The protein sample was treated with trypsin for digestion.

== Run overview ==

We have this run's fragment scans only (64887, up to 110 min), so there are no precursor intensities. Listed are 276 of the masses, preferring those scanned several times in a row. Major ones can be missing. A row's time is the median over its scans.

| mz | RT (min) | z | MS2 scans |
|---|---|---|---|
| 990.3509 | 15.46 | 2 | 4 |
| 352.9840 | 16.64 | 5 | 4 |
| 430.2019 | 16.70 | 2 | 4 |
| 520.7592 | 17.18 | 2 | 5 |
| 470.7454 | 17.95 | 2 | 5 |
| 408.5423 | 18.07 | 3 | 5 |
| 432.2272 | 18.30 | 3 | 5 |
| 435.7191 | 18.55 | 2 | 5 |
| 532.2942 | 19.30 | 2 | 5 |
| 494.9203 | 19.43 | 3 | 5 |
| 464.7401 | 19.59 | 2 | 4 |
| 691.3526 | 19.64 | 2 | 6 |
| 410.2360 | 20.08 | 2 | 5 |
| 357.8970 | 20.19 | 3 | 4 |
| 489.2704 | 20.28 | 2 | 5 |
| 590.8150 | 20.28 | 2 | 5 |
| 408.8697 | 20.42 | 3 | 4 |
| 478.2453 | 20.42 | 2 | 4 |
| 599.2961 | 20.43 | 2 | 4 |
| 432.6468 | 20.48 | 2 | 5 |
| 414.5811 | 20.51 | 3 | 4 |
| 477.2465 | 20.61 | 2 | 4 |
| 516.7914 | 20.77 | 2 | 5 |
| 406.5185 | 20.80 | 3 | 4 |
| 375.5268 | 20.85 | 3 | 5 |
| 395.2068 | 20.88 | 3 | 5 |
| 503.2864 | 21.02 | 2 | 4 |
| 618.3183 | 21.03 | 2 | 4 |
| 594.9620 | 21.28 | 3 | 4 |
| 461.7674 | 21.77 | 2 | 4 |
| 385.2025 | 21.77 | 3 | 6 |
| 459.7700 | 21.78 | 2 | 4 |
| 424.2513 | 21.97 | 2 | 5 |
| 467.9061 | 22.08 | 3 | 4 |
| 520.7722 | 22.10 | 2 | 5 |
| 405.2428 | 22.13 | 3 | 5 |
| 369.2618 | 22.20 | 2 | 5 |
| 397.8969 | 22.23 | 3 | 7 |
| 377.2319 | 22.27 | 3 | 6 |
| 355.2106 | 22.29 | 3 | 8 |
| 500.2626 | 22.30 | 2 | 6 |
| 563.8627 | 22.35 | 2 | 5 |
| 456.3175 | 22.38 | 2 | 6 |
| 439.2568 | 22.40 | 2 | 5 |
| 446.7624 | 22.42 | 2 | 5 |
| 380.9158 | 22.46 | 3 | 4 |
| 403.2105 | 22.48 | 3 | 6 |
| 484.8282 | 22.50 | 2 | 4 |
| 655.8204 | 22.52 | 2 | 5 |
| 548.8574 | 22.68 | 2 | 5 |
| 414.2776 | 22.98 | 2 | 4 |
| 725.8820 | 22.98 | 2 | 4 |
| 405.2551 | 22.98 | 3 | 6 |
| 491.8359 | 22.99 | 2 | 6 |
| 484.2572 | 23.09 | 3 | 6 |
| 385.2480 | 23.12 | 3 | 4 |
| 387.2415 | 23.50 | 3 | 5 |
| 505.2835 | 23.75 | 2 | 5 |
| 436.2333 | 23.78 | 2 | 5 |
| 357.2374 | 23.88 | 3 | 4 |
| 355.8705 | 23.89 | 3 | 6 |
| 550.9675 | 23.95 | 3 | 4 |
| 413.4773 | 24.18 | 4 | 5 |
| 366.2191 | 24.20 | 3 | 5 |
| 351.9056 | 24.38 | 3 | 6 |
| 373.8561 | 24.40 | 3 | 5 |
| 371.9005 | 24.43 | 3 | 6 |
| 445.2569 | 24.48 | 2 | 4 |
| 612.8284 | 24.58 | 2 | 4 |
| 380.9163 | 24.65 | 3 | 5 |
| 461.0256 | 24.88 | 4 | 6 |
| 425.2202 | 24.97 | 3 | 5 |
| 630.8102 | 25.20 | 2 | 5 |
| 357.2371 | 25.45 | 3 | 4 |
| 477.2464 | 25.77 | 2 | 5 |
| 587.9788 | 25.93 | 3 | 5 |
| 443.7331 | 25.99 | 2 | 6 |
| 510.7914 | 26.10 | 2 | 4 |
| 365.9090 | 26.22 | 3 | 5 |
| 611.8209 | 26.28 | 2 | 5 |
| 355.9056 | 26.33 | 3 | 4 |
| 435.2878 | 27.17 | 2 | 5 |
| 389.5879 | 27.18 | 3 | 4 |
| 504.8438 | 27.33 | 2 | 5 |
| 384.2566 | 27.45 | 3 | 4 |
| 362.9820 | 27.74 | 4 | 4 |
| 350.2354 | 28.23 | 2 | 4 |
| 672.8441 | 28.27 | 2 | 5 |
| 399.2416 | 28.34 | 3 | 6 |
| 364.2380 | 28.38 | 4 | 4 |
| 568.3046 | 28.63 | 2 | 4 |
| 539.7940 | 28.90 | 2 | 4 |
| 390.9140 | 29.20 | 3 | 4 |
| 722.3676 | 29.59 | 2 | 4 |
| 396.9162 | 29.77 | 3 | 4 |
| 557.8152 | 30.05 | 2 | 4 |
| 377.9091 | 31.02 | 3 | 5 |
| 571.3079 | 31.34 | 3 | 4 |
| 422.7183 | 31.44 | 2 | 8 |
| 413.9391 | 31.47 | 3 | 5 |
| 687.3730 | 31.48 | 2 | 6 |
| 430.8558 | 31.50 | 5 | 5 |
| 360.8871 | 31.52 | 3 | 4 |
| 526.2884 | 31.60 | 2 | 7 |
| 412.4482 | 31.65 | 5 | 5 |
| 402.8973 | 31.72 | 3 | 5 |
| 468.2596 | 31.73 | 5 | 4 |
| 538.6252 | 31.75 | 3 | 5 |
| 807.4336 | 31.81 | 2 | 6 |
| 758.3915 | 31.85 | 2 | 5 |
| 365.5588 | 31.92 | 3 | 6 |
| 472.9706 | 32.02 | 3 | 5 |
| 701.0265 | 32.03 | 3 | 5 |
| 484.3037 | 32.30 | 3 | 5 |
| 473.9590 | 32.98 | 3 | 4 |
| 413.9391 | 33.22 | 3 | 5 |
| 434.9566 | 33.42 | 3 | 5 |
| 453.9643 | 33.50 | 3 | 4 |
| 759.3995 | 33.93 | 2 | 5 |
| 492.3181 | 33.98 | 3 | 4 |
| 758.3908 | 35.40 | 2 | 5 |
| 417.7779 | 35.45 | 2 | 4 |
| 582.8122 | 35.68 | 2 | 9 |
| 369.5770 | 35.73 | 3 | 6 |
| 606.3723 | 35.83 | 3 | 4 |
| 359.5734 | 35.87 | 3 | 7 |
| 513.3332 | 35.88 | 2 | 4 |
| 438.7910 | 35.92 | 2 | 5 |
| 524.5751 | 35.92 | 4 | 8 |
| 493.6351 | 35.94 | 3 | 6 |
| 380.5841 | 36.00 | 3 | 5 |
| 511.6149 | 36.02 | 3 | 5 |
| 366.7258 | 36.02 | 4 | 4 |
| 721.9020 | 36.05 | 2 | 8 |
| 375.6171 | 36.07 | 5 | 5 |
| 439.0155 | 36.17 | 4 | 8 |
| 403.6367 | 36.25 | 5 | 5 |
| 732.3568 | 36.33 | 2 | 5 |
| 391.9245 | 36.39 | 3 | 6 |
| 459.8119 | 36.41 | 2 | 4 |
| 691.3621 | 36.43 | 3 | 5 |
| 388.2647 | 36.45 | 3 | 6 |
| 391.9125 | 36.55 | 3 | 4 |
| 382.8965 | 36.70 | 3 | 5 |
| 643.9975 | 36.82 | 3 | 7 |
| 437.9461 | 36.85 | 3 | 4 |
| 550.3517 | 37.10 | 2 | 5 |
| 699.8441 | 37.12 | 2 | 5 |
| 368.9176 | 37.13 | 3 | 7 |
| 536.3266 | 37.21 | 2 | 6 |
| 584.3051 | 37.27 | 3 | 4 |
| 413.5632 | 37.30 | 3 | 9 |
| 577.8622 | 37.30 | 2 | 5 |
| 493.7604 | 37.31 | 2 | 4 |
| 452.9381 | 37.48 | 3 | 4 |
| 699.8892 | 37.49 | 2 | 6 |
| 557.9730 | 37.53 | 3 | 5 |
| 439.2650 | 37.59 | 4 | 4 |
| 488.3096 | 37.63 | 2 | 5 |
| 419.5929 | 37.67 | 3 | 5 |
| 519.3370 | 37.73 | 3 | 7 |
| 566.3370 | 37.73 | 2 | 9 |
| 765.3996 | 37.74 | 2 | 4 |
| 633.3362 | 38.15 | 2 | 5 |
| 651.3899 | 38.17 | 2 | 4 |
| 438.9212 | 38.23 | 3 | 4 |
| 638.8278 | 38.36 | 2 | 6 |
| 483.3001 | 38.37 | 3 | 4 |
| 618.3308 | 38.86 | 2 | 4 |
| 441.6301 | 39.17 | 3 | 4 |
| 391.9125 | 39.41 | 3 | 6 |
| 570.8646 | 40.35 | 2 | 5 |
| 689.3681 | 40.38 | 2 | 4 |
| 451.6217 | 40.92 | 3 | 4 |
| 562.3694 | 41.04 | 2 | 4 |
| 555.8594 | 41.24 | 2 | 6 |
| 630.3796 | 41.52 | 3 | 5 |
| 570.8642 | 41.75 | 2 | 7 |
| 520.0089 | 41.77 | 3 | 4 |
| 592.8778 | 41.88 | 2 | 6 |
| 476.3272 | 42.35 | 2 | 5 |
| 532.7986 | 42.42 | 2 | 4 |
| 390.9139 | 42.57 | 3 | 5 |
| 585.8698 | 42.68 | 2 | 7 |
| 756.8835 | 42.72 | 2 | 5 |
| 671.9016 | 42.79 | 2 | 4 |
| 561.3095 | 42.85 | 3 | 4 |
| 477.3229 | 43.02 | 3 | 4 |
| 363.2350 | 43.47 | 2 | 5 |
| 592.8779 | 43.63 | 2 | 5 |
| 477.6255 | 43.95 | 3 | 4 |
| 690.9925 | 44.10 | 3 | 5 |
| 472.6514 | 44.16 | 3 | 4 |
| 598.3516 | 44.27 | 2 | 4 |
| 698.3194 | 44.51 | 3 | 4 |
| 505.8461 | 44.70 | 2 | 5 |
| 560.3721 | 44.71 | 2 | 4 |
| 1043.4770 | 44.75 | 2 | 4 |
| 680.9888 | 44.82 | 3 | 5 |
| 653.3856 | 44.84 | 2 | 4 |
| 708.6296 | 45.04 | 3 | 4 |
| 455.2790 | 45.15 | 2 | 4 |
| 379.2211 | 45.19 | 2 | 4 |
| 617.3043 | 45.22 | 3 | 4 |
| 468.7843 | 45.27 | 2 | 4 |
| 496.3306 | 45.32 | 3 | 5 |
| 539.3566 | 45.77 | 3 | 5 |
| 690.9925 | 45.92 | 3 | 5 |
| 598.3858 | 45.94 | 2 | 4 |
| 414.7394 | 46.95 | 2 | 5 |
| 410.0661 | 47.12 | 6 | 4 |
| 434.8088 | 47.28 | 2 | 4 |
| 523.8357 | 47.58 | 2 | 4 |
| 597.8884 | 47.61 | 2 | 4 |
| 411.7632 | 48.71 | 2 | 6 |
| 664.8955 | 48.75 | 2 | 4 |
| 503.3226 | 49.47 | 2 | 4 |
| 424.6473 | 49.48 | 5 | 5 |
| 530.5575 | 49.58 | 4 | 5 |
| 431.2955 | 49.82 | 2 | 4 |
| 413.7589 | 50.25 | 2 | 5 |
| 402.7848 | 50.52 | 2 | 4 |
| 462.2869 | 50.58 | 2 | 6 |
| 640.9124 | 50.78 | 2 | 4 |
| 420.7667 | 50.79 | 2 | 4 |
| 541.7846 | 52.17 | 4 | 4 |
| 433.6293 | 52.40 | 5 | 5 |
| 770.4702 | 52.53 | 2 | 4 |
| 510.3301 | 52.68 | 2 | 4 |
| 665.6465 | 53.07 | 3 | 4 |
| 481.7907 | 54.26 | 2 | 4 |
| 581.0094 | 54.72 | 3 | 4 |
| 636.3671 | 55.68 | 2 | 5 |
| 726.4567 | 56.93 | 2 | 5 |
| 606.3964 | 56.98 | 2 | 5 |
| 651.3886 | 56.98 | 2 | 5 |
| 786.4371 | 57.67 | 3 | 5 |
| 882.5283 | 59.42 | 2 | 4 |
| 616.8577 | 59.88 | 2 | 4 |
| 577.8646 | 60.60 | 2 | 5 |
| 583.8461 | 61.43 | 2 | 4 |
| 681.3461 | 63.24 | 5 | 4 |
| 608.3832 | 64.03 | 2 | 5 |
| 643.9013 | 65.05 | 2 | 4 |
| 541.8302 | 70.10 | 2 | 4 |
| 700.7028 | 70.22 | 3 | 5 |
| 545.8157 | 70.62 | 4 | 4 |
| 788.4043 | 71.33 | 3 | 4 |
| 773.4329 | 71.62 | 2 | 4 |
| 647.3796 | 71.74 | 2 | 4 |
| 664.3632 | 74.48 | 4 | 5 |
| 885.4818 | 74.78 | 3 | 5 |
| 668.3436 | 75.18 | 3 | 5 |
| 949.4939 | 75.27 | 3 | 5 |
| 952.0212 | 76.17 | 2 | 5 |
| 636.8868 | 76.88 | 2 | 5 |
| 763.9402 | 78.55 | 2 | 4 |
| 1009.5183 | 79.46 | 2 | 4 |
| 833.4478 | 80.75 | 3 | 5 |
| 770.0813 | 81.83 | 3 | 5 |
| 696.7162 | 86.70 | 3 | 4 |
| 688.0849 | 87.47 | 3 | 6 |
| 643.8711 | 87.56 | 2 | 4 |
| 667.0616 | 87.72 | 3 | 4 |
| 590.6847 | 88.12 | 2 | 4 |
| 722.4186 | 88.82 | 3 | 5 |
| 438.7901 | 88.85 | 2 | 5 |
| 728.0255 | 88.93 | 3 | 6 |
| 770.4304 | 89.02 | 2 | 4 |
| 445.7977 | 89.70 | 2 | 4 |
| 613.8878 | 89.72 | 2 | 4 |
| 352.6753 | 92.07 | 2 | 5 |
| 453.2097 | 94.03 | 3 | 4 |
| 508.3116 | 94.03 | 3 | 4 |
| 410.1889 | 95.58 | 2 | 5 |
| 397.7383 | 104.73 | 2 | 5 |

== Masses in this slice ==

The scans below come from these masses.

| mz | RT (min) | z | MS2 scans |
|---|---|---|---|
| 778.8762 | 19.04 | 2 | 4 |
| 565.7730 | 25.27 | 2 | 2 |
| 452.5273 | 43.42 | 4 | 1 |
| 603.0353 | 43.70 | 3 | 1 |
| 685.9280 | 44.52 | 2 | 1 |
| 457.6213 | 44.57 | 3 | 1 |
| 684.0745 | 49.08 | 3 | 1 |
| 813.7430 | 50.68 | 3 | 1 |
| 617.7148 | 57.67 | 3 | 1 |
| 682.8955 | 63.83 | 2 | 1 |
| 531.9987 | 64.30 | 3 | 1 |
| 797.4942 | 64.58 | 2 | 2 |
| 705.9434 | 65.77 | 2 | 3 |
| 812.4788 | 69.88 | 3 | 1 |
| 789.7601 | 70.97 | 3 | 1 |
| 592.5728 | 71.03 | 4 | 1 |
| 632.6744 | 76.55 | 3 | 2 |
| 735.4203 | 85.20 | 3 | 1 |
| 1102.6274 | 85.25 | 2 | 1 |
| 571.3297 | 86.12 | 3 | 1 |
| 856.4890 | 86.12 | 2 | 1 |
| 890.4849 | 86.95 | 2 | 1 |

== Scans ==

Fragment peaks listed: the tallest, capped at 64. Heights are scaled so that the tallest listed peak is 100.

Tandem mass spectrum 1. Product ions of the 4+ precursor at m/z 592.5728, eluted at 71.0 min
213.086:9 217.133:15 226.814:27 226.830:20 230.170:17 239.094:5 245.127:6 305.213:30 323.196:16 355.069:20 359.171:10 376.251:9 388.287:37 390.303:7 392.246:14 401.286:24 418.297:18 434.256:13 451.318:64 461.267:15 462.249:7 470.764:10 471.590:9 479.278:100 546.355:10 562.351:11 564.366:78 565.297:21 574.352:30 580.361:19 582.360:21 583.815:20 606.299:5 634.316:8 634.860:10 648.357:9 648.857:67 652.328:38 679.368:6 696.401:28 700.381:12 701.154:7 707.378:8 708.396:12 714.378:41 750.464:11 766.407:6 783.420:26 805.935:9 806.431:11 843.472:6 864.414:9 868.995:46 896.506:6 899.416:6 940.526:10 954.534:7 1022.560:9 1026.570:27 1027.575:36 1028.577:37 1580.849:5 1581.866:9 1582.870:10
Assignment: (tmtpro)-EMSPDK(tmtpro)MPFNMK(tmtpro), probability 99%
Peak labels:
* 305.213 = intact tag
* 359.171 = int PFN
* 434.256 = b1
* 451.318 = y1
* 462.249 = y5-NH3^2+
* 470.764 = y5^2+
* 565.297 = b2
* 582.360 = y2
* 634.316 = b3-H2O
* 648.857 = b6^2+
* 652.328 = b3
* 679.368 = y3-NH3
* 696.401 = y3
* 714.378 = b7^2+
* 843.472 = y4
* 864.414 = b5
* 940.526 = y5

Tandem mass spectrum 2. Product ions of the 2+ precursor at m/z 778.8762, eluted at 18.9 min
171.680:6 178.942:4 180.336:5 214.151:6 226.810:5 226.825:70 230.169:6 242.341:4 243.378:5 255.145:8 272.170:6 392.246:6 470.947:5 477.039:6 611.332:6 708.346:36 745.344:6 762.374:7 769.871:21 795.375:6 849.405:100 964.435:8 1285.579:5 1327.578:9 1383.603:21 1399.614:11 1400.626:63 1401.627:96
Assignment: (tmtpro)-SNSN(deam)SSSTSQPR, probability 85%; or none of these, probability 15%
Peak labels:
* 255.145 = y2-NH3
* 272.170 = y2
* 392.246 = b1
* 708.346 = b4
* 745.344 = y7-NH3
* 762.374 = y7
* 769.871 = precursor-H2O^2+
* 795.375 = b5
* 849.405 = y8
* 964.435 = y9
* 1285.579 = b10

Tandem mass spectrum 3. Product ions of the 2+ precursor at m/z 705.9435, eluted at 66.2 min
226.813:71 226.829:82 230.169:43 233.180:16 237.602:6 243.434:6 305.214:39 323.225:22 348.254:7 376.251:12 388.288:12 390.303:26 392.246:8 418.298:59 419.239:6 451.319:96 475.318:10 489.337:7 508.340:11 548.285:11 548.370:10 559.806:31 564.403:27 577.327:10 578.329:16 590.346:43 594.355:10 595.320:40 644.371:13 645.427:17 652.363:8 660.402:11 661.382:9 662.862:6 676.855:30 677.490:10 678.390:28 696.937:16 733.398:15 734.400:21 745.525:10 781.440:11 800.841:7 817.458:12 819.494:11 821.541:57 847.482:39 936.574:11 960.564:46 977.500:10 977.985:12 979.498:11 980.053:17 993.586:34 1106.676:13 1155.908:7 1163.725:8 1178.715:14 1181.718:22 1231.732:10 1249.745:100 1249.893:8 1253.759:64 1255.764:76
Assignment: (tmtpro)-LGDGSLIK(tmtpro), probability 99%
Peak labels:
* 305.214 = intact tag
* 390.303 = a1
* 418.298 = b1
* 451.319 = y1
* 475.318 = b2
* 564.403 = y2
* 590.346 = b3
* 677.490 = y3
* 696.937 = precursor-H2O^2+
* 734.400 = b5
* 821.541 = y5
* 847.482 = b6
* 936.574 = y6
* 960.564 = b7
* 993.586 = y7

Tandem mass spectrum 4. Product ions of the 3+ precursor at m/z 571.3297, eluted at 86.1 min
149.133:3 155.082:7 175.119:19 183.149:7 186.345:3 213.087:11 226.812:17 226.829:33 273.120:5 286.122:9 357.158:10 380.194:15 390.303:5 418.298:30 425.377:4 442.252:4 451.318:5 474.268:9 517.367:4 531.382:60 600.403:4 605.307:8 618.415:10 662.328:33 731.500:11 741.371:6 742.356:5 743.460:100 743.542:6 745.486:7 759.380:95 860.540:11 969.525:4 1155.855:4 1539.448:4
Assignment: (tmtpro)-LLPDPIPGMAIDR, probability 99%
Peak labels:
* 155.082 = int PG
* 175.119 = y1
* 213.087 = int PD
* 273.120 = y2-NH3
* 286.122 = int PGM
* 357.158 = int PGMA
* 380.194 = y7^2+
* 390.303 = a1
* 418.298 = b1
* 474.268 = y4
* 531.382 = b2
* 605.307 = y5
* 662.328 = y6
* 741.371 = y7-H2O
* 742.356 = y7-NH3
* 743.460 = b4
* 759.380 = y7
* 969.525 = y9

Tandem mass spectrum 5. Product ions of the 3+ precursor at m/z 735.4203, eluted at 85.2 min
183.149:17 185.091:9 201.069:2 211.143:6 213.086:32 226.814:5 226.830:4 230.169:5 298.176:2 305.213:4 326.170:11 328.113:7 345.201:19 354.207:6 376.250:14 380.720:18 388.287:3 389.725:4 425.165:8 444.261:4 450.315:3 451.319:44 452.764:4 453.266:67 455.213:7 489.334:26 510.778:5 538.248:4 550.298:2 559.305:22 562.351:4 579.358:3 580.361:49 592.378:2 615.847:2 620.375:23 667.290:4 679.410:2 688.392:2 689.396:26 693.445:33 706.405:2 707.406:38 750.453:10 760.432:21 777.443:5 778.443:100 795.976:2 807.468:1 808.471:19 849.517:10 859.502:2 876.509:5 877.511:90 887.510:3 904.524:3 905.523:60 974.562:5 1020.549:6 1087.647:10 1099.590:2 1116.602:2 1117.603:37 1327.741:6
Assignment: (tmtpro)-ALMSAVPIPDPDLEK(tmtpro), probability 99%
Peak labels:
* 183.149 = int PI-CO
* 185.091 = int PD-CO
* 211.143 = int PI
* 213.086 = int PD
* 305.213 = intact tag
* 326.170 = int IPD
* 328.113 = int DPD
* 376.250 = b1
* 425.165 = int PDPD
* 444.261 = y5-H2O^2+
* 451.319 = y1
* 453.266 = y5^2+
* 455.213 = int PDLE
* 489.334 = b2
* 510.778 = y6^2+
* 538.248 = int PDPDL
* 550.298 = y7-H2O^2+
* 559.305 = y7^2+
* 562.351 = y2-H2O
* 580.361 = y2
* 592.378 = a3
* 615.847 = y8^2+
* 620.375 = b3
* 667.290 = int PDPDLE
* 679.410 = a4
* 689.396 = b4-H2O
* 693.445 = y3
* 707.406 = b4
* 750.453 = a5
* 760.432 = b5-H2O
* 778.443 = b5
* 808.471 = y4
* 849.517 = a6
* 859.502 = b6-H2O
* 877.511 = b6
* 887.510 = y5-H2O
* 905.523 = y5
* 974.562 = b7
* 1020.549 = y6
* 1087.647 = b8
* 1099.590 = y7-H2O
* 1117.603 = y7
* 1327.741 = y9

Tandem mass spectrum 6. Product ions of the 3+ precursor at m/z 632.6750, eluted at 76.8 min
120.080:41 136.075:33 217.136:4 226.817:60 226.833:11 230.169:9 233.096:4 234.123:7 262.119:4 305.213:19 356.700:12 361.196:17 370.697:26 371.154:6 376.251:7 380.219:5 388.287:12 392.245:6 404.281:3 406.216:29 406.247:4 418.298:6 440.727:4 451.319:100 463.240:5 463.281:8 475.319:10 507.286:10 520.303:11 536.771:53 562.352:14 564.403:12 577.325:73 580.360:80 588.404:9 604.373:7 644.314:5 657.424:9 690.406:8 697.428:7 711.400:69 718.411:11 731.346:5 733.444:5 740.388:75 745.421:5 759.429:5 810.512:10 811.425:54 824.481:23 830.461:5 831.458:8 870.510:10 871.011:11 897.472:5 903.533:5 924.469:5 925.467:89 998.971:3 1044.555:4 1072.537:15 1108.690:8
Assignment: (tmtpro)-SAGGYANFLMEK(tmtpro), probability 99%
Peak labels:
* 120.080 = imm. F
* 136.075 = imm. Y
* 234.123 = int NF-CO
* 262.119 = int NF
* 305.213 = intact tag
* 392.245 = b1
* 451.319 = y1
* 463.281 = b2
* 520.303 = b3
* 562.352 = y2-H2O
* 577.325 = b4
* 580.360 = y2
* 711.400 = y3
* 740.388 = b5
* 811.425 = b6
* 824.481 = y4
* 897.472 = a7
* 925.467 = b7
* 1072.537 = b8

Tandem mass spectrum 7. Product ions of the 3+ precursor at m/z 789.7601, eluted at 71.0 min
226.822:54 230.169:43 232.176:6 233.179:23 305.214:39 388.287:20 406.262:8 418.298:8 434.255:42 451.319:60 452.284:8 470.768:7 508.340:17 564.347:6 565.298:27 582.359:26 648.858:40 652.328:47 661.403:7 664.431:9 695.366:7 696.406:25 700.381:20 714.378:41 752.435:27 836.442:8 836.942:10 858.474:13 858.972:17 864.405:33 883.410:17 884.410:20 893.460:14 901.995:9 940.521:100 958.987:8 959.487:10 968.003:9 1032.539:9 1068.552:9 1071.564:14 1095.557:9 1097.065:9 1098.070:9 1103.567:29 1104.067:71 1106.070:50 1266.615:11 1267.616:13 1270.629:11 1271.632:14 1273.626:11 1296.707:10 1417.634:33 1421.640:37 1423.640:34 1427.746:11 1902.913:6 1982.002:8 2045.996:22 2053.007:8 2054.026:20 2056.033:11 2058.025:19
Same neutral mass as scan 1, at another charge and at about the same time. Shared peaks include that scan's b5, b6^2+, b7^2+, y1, y2, y3, y5 and y5^2+.
Assignment: (tmtpro)-EMSPDK(tmtpro)MPFNMK(tmtpro), probability 99%
Peak labels:
* 305.214 = intact tag
* 406.262 = a1
* 434.255 = b1
* 451.319 = y1
* 470.768 = y5^2+
* 564.347 = y2-H2O
* 565.298 = b2
* 582.359 = y2
* 648.858 = b6^2+
* 652.328 = b3
* 661.403 = int K(tmtpro)MP
* 696.406 = y3
* 714.378 = b7^2+
* 752.435 = y7^2+
* 836.442 = b9^2+
* 836.942 = b9^2+ 13C
* 858.474 = y9^2+
* 858.972 = y9^2+ 13C
* 864.405 = b5
* 893.460 = b10^2+
* 901.995 = y10^2+
* 940.521 = y5
* 958.987 = b11^2+
* 959.487 = b11^2+ 13C
* 1071.564 = y6
* 1296.707 = b6
* 1427.746 = b7

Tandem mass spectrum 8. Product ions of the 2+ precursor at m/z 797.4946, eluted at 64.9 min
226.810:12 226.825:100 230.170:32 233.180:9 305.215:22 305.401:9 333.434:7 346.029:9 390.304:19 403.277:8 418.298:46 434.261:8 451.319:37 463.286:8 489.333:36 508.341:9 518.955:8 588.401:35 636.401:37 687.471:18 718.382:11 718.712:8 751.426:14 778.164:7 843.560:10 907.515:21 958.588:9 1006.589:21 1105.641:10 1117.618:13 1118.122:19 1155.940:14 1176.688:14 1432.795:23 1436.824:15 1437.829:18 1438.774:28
Assignment: (tmtpro)-IAVVGVN(deam)GAGK(tmtpro), probability 99%
Peak labels:
* 305.215 = intact tag
* 390.304 = a1
* 418.298 = b1
* 451.319 = y1
* 489.333 = b2
* 508.341 = y2
* 588.401 = b3
* 636.401 = y4
* 687.471 = b4
* 751.426 = y5
* 843.560 = b6
* 907.515 = y7
* 958.588 = b7
* 1006.589 = y8
* 1176.688 = y10

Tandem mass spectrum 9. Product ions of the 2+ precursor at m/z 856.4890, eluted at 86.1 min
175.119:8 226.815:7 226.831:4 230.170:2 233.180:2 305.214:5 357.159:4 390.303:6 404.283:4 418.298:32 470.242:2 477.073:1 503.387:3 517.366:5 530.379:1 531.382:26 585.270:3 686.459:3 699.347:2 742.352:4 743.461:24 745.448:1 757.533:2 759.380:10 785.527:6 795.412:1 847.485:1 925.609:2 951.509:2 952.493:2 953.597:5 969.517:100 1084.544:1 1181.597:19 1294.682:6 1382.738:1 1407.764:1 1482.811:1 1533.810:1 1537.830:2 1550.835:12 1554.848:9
Same neutral mass as scan 4, at another charge and at about the same time. Shared peaks include scan 4's b1, b2, b4, y1, y7 and y9.
Assignment: (tmtpro)-LLPDPIPGMAIDR, probability 99%
Peak labels:
* 175.119 = y1
* 305.214 = intact tag
* 357.159 = int PGMA
* 390.303 = a1
* 418.298 = b1
* 470.242 = int PGMAI
* 503.387 = a2
* 531.382 = b2
* 585.270 = int PGMAID
* 742.352 = y7-NH3
* 743.461 = b4
* 759.380 = y7
* 847.485 = precursor-H2O^2+
* 925.609 = a6
* 951.509 = y9-H2O
* 952.493 = y9-NH3
* 953.597 = b6
* 969.517 = y9
* 1084.544 = y10
* 1181.597 = y11
* 1294.682 = y12

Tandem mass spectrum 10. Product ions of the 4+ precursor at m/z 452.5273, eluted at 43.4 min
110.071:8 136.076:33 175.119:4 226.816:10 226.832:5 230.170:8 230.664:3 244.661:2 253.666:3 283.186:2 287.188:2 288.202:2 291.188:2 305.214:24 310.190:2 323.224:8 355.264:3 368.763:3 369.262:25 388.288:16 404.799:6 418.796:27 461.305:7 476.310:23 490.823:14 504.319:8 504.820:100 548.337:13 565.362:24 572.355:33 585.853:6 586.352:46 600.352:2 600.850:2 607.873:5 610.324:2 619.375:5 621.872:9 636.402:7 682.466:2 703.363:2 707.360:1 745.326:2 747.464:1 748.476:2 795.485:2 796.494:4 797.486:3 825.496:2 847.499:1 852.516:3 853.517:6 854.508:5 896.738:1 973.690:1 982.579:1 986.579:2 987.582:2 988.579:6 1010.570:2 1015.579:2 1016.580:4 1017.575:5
Assignment: (tmtpro)-K(tmtpro)VN(deam)GYANK(tmtpro), probability 99%
Peak labels:
* 136.076 = imm. Y
* 283.186 = y2^2+
* 305.214 = intact tag
* 310.190 = y3-NH3^2+
* 369.262 = b1^2+
* 418.796 = b2^2+
* 476.310 = b3^2+
* 504.820 = b4^2+
* 548.337 = y2-NH3
* 565.362 = y2
* 586.352 = b5^2+
* 619.375 = y3-NH3
* 621.872 = b6^2+
* 636.402 = y3

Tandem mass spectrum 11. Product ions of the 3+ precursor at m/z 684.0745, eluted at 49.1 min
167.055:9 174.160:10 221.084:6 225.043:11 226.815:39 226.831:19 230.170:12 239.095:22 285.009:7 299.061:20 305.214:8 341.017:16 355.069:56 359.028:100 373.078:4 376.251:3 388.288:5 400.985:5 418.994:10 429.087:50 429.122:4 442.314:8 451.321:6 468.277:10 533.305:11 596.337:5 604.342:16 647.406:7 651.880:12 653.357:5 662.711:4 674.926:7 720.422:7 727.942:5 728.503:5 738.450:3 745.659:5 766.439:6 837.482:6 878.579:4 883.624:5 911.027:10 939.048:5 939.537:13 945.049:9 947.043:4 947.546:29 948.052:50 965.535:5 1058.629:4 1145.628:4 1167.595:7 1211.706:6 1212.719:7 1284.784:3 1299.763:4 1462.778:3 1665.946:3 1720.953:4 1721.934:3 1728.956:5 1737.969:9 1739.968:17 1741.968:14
Assignment: (tmtpro)-YQGLAQSDK(tmtpro)K(tmtpro), probability 90%
Peak labels:
* 305.214 = intact tag
* 442.314 = y2^2+
* 451.321 = y1
* 468.277 = b1
* 596.337 = b2
* 653.357 = b3
* 727.942 = y8^2+
* 738.450 = a4
* 766.439 = b4
* 837.482 = b5
* 883.624 = y2
* 965.535 = b6
* 1167.595 = b8
* 1284.784 = y6

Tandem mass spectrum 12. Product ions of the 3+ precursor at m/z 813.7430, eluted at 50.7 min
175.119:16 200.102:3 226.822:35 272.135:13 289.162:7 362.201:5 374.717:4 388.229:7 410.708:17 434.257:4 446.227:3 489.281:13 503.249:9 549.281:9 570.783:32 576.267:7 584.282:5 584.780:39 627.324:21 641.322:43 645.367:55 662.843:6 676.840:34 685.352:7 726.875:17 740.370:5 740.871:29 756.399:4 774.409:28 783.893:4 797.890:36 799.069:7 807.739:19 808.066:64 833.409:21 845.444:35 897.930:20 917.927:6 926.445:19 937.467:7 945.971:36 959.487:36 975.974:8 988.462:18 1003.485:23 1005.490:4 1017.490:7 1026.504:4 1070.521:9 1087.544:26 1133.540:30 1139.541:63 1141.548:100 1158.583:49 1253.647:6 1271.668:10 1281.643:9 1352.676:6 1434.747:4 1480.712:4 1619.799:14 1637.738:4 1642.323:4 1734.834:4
Assignment: (tmtpro)-EDRDANYIAQNAEGVTVNR, probability 99%
Peak labels:
* 175.119 = y1
* 200.102 = int AQ
* 272.135 = y2-NH3
* 289.162 = y2
* 388.229 = y3
* 410.708 = b4^2+
* 434.257 = b1
* 446.227 = b5^2+
* 489.281 = y4
* 503.249 = b6^2+
* 549.281 = b2
* 576.267 = b7-NH3^2+
* 584.780 = b7^2+
* 641.322 = b8^2+
* 645.367 = y6
* 676.840 = b9^2+
* 740.871 = b10^2+
* 756.399 = y7-H2O
* 774.409 = y7
* 797.890 = b11^2+
* 807.739 = precursor-H2O^3+
* 808.066 = precursor-NH3^3+
* 833.409 = b12^2+
* 845.444 = y8
* 897.930 = b13^2+
* 917.927 = b14-NH3^2+
* 926.445 = b14^2+
* 937.467 = y17-NH3^2+
* 945.971 = y17^2+
* 959.487 = y9
* 975.974 = b15^2+
* 988.462 = b6-NH3
* 1003.485 = y18^2+
* 1005.490 = b6
* 1017.490 = b16-H2O^2+
* 1026.504 = b16^2+
* 1070.521 = y10-NH3
* 1087.544 = y10
* 1141.548 = y11-NH3
* 1158.583 = y11
* 1253.647 = y12-H2O
* 1271.668 = y12
* 1281.643 = b8
* 1352.676 = b9
* 1619.799 = y15
* 1734.834 = y16

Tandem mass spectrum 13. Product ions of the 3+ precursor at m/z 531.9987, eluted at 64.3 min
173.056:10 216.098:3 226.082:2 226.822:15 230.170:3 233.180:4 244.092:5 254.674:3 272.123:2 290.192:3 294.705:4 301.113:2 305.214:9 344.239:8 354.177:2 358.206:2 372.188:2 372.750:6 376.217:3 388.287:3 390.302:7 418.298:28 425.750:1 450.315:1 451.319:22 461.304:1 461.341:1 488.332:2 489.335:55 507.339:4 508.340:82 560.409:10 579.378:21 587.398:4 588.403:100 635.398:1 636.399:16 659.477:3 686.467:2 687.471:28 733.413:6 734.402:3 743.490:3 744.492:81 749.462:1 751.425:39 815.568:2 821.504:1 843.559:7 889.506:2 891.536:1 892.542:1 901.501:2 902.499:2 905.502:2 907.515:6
The same neutral mass as scan 8, at another charge. The peaks in common include scan 8's b3, b4, b6, y1, y2, y4, y5 and y7.
Assignment: (tmtpro)-IAVVGVN(deam)GAGK(tmtpro), probability 99%
Peak labels:
* 173.056 = int N(deam)G
* 244.092 = int N(deam)GA
* 254.674 = y2^2+
* 272.123 = int GVN(deam)
* 290.192 = y3^2+
* 301.113 = int N(deam)GAG
* 305.214 = intact tag
* 376.217 = y5^2+
* 390.302 = a1
* 418.298 = b1
* 425.750 = y6^2+
* 451.319 = y1
* 461.341 = a2
* 489.335 = b2
* 508.340 = y2
* 560.409 = a3
* 579.378 = y3
* 588.403 = b3
* 636.399 = y4
* 659.477 = a4
* 687.471 = b4
* 734.402 = y5-NH3
* 744.492 = b5
* 751.425 = y5
* 815.568 = a6
* 843.559 = b6
* 907.515 = y7

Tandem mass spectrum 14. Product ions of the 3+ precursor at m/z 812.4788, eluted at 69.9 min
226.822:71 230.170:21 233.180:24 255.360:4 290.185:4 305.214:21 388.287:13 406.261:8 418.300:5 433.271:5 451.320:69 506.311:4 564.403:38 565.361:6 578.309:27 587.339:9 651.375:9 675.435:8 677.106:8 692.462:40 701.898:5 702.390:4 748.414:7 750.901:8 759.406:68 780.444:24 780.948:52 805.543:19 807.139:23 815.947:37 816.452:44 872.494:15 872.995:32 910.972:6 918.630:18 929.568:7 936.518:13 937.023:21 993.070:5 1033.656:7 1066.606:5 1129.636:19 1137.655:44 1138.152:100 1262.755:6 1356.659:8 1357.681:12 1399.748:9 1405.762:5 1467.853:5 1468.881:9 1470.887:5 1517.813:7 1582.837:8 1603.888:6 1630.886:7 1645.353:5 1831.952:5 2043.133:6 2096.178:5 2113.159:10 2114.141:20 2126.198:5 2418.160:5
Assignment: (tmtpro)-GTDK(tmtpro)YQTDLIQLK(tmtpro), probability 99%
Peak labels:
* 305.214 = intact tag
* 451.320 = y1
* 564.403 = y2
* 578.309 = b3
* 587.339 = b5^2+
* 651.375 = b6^2+
* 675.435 = y3-NH3
* 692.462 = y3
* 701.898 = b7^2+
* 750.901 = b8-NH3^2+
* 759.406 = b8^2+
* 805.543 = y4
* 815.947 = b9^2+
* 816.452 = b9^2+ 13C
* 872.494 = b10^2+
* 918.630 = y5
* 929.568 = y10^2+
* 936.518 = b11^2+
* 937.023 = b11^2+ 13C
* 993.070 = b12^2+
* 1033.656 = y6
* 1262.755 = y8
* 1517.813 = b8
* 1630.886 = b9

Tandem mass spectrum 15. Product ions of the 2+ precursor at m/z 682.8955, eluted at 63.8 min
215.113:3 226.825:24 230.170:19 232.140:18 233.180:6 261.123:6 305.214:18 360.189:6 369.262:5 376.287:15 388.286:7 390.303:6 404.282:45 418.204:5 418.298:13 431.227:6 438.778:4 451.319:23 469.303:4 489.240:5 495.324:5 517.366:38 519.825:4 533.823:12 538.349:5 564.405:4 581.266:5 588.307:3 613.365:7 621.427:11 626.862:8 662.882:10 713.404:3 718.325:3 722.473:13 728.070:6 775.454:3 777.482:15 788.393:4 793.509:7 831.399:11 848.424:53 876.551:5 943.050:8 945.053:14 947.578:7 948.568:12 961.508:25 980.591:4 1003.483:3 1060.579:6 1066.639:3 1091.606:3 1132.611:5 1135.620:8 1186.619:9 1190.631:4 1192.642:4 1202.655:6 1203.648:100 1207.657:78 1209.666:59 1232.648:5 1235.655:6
Assignment: (tmtpro)-VIPYVAGEGR, probability 99%
Peak labels:
* 215.113 = y2-NH3
* 232.140 = y2
* 305.214 = intact tag
* 360.189 = int PYV
* 376.287 = a1
* 404.282 = b1
* 418.204 = y4
* 431.227 = int PYVA
* 489.240 = y5
* 517.366 = b2
* 588.307 = y6
* 777.482 = b4
* 831.399 = y8-NH3
* 848.424 = y8
* 876.551 = b5
* 947.578 = b6
* 961.508 = y9

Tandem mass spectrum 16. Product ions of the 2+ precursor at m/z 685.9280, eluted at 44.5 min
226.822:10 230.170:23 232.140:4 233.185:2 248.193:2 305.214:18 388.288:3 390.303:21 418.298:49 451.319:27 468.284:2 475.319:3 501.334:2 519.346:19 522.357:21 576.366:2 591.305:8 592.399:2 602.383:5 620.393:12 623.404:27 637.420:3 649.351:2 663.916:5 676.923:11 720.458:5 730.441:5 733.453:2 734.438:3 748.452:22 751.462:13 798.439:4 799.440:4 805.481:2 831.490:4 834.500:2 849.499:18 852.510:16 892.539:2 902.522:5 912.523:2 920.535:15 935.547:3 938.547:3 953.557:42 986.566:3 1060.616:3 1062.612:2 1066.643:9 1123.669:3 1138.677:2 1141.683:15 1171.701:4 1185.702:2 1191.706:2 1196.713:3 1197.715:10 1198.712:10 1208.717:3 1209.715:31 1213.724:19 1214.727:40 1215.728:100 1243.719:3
Assignment: (tmtpro)-ITTQTAK(tmtpro), probability 99%
Peak labels:
* 305.214 = intact tag
* 390.303 = a1
* 418.298 = b1
* 451.319 = y1
* 501.334 = b2-H2O
* 519.346 = b2
* 522.357 = y2
* 592.399 = a3
* 602.383 = b3-H2O
* 620.393 = b3
* 623.404 = y3
* 676.923 = precursor-H2O^2+
* 720.458 = a4
* 730.441 = b4-H2O
* 733.453 = y4-H2O
* 734.438 = y4-NH3
* 748.452 = b4
* 751.462 = y4
* 831.490 = b5-H2O
* 834.500 = y5-H2O
* 849.499 = b5
* 852.510 = y5
* 892.539 = a6
* 902.522 = b6-H2O
* 920.535 = b6
* 935.547 = y6-H2O
* 953.557 = y6

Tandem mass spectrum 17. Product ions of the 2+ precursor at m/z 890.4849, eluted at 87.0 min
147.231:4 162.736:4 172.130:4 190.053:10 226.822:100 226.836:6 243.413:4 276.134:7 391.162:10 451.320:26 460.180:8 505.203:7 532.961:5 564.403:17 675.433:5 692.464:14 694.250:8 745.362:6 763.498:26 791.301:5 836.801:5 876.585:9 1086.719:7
Assignment: (ac)-M(ox)FQDNPLLAQLK(tmtpro), probability 99%
Peak labels:
* 190.053 = b1
* 276.134 = int FQ
* 391.162 = int FQD
* 451.320 = y1
* 505.203 = int FQDN
* 564.403 = y2
* 675.433 = y3-NH3
* 692.464 = y3
* 694.250 = b5
* 763.498 = y4
* 791.301 = b6
* 876.585 = y5
* 1086.719 = y7

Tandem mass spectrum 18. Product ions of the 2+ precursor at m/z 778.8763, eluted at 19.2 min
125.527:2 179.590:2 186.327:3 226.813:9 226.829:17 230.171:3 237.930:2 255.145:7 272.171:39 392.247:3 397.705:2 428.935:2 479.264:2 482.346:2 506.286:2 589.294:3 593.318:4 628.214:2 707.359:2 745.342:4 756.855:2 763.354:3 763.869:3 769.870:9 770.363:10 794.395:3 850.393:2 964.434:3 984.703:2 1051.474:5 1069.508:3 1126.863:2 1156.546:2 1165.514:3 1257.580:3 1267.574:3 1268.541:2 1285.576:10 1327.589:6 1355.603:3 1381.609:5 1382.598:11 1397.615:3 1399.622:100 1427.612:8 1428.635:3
Same precursor as scan 2 and at about the same time. A modification may sit on another residue here, which would move the fragments between the two sites. The peaks in common include that scan's b1, b10, y2 and y9.
Assignment: (tmtpro)-SNSNSSSTSQ(deam)PR, probability 99%
Peak labels:
* 255.145 = y2-NH3
* 272.171 = y2
* 392.247 = b1
* 506.286 = b2
* 589.294 = y5
* 593.318 = b3
* 707.359 = b4
* 745.342 = y7-H2O
* 763.354 = y7
* 769.870 = precursor-H2O^2+
* 770.363 = precursor-NH3^2+
* 794.395 = b5
* 850.393 = y8
* 964.434 = y9
* 1051.474 = y10
* 1069.508 = b8
* 1156.546 = b9
* 1165.514 = y11
* 1257.580 = a10
* 1267.574 = b10-H2O
* 1268.541 = b10-NH3
* 1285.576 = b10

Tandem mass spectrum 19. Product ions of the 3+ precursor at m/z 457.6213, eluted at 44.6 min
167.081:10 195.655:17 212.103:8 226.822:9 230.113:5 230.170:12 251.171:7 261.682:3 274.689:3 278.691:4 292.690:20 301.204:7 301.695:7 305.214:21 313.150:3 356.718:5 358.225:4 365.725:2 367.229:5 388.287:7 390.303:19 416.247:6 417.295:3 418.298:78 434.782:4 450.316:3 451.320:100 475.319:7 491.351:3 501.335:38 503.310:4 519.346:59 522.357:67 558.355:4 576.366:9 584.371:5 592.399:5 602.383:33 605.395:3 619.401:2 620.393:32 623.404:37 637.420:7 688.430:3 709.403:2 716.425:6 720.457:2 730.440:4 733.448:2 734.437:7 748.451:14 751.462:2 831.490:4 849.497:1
Same neutral mass as scan 16, in a different charge state and at about the same time. The peaks in common include that scan's b2, b3, b4, b5, y1, y2, y3 and y4.
Assignment: (tmtpro)-ITTQTAK(tmtpro), probability 99%
Peak labels:
* 212.103 = int TQ-H2O
* 230.113 = int TQ
* 261.682 = y2^2+
* 305.214 = intact tag
* 367.229 = y4-H2O^2+
* 390.303 = a1
* 418.298 = b1
* 451.320 = y1
* 491.351 = a2
* 501.335 = b2-H2O
* 519.346 = b2
* 522.357 = y2
* 592.399 = a3
* 602.383 = b3-H2O
* 605.395 = y3-H2O
* 620.393 = b3
* 623.404 = y3
* 720.457 = a4
* 730.440 = b4-H2O
* 733.448 = y4-H2O
* 734.437 = y4-NH3
* 748.451 = b4
* 751.462 = y4
* 831.490 = b5-H2O
* 849.497 = b5

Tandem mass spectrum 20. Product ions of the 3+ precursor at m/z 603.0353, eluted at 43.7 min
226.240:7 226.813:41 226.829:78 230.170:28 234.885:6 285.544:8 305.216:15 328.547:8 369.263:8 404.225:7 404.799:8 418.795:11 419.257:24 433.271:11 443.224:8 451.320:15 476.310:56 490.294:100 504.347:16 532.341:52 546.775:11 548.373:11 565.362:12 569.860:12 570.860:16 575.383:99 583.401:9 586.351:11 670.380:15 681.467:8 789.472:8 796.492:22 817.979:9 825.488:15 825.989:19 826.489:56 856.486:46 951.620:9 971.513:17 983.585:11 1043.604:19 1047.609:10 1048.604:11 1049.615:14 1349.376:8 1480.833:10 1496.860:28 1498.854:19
The same neutral mass as scan 10, at another charge and at about the same time. The peaks in common include that scan's b1^2+, b2^2+, b3^2+, b5^2+ and y2.
Assignment: (tmtpro)-K(tmtpro)VN(deam)GYANK(tmtpro), probability 99%
Peak labels:
* 305.216 = intact tag
* 369.263 = b1^2+
* 418.795 = b2^2+
* 451.320 = y1
* 476.310 = b3^2+
* 565.362 = y2
* 586.351 = b5^2+
* 670.380 = b7-NH3^2+
* 856.486 = y5
* 951.620 = b3
* 971.513 = y6

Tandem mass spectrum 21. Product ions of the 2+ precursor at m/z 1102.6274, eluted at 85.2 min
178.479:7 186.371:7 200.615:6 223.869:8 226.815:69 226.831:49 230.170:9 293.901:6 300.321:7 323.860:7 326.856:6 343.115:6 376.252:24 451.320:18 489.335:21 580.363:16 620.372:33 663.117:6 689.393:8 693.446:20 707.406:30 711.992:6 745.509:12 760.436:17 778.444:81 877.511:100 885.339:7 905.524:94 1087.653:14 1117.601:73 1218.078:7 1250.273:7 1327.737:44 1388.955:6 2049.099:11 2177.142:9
Same neutral mass as scan 5, in a different charge state and at about the same time. Recurring here: that scan's b6, b8, y1, y2, y3, y5, y7 and y9.
Assignment: (tmtpro)-ALMSAVPIPDPDLEK(tmtpro), probability 99%
Peak labels:
* 376.252 = b1
* 451.320 = y1
* 489.335 = b2
* 580.363 = y2
* 620.372 = b3
* 689.393 = b4-H2O
* 693.446 = y3
* 707.406 = b4
* 760.436 = b5-H2O
* 778.444 = b5
* 877.511 = b6
* 905.524 = y5
* 1087.653 = b8
* 1117.601 = y7
* 1327.737 = y9

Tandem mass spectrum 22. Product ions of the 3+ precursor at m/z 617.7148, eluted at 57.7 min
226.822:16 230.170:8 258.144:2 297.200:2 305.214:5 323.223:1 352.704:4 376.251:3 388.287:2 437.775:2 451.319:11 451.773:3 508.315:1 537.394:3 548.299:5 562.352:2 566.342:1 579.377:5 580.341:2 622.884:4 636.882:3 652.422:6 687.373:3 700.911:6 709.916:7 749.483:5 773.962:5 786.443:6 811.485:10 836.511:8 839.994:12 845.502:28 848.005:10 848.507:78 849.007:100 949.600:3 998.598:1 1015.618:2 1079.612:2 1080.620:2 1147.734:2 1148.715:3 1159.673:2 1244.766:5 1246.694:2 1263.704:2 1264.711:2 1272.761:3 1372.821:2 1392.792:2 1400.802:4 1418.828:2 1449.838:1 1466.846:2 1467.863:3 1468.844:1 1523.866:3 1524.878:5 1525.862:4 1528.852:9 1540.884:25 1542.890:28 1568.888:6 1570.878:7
Assignment: (tmtpro)-AGDRVVISGLQK(tmtpro), probability 99%
Peak labels:
* 305.214 = intact tag
* 352.704 = b4^2+
* 376.251 = b1
* 451.319 = y1
* 451.773 = b6^2+
* 508.315 = b7^2+
* 548.299 = b3
* 562.352 = y2-NH3
* 579.377 = y2
* 580.341 = b9^2+
* 636.882 = b10^2+
* 652.422 = y9^2+
* 687.373 = b4-NH3
* 700.911 = b11^2+
* 749.483 = y4
* 786.443 = b5-NH3
* 836.511 = y5
* 949.600 = y6
* 998.598 = b7-NH3
* 1015.618 = b7
* 1147.734 = y8
* 1159.673 = b9
* 1244.766 = a10
* 1272.761 = b10

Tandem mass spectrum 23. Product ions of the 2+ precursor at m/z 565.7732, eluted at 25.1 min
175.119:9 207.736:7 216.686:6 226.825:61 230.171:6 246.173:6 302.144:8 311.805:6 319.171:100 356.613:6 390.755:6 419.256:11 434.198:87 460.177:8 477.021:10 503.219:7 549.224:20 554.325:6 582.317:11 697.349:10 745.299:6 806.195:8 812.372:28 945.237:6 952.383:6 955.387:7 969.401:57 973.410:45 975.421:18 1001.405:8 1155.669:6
Assignment: (tmtpro)-NYN(deam)DSGR, probability 99%
Peak labels:
* 175.119 = y1
* 302.144 = y3-NH3
* 319.171 = y3
* 419.256 = b1
* 434.198 = y4
* 549.224 = y5
* 554.325 = a2
* 582.317 = b2
* 697.349 = b3
* 812.372 = b4

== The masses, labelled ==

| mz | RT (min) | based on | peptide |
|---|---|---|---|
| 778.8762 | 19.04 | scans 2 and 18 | (tmtpro)-SNSNSSSTSQ(deam)PR |
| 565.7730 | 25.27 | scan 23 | (tmtpro)-NYN(deam)DSGR |
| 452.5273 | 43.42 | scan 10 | (tmtpro)-K(tmtpro)VN(deam)GYANK(tmtpro) |
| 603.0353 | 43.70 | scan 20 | (tmtpro)-K(tmtpro)VN(deam)GYANK(tmtpro) |
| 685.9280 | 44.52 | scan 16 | (tmtpro)-ITTQTAK(tmtpro) |
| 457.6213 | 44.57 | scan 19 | (tmtpro)-ITTQTAK(tmtpro) |
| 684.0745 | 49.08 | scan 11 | (tmtpro)-YQGLAQSDK(tmtpro)K(tmtpro) |
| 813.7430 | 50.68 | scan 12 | (tmtpro)-EDRDANYIAQNAEGVTVNR |
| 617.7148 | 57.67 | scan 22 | (tmtpro)-AGDRVVISGLQK(tmtpro) |
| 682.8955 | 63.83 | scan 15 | (tmtpro)-VIPYVAGEGR |
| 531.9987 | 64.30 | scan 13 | (tmtpro)-IAVVGVN(deam)GAGK(tmtpro) |
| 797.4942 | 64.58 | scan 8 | (tmtpro)-IAVVGVN(deam)GAGK(tmtpro) |
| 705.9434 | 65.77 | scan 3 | (tmtpro)-LGDGSLIK(tmtpro) |
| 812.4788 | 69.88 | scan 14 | (tmtpro)-GTDK(tmtpro)YQTDLIQLK(tmtpro) |
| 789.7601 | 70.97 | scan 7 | (tmtpro)-EMSPDK(tmtpro)MPFNMK(tmtpro) |
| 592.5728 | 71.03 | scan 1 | (tmtpro)-EMSPDK(tmtpro)MPFNMK(tmtpro) |
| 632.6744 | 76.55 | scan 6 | (tmtpro)-SAGGYANFLMEK(tmtpro) |
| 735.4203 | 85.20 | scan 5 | (tmtpro)-ALMSAVPIPDPDLEK(tmtpro) |
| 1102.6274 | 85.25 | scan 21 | (tmtpro)-ALMSAVPIPDPDLEK(tmtpro) |
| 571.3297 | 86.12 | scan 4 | (tmtpro)-LLPDPIPGMAIDR |
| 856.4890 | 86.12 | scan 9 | (tmtpro)-LLPDPIPGMAIDR |
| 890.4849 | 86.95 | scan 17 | (ac)-M(ox)FQDNPLLAQLK(tmtpro) |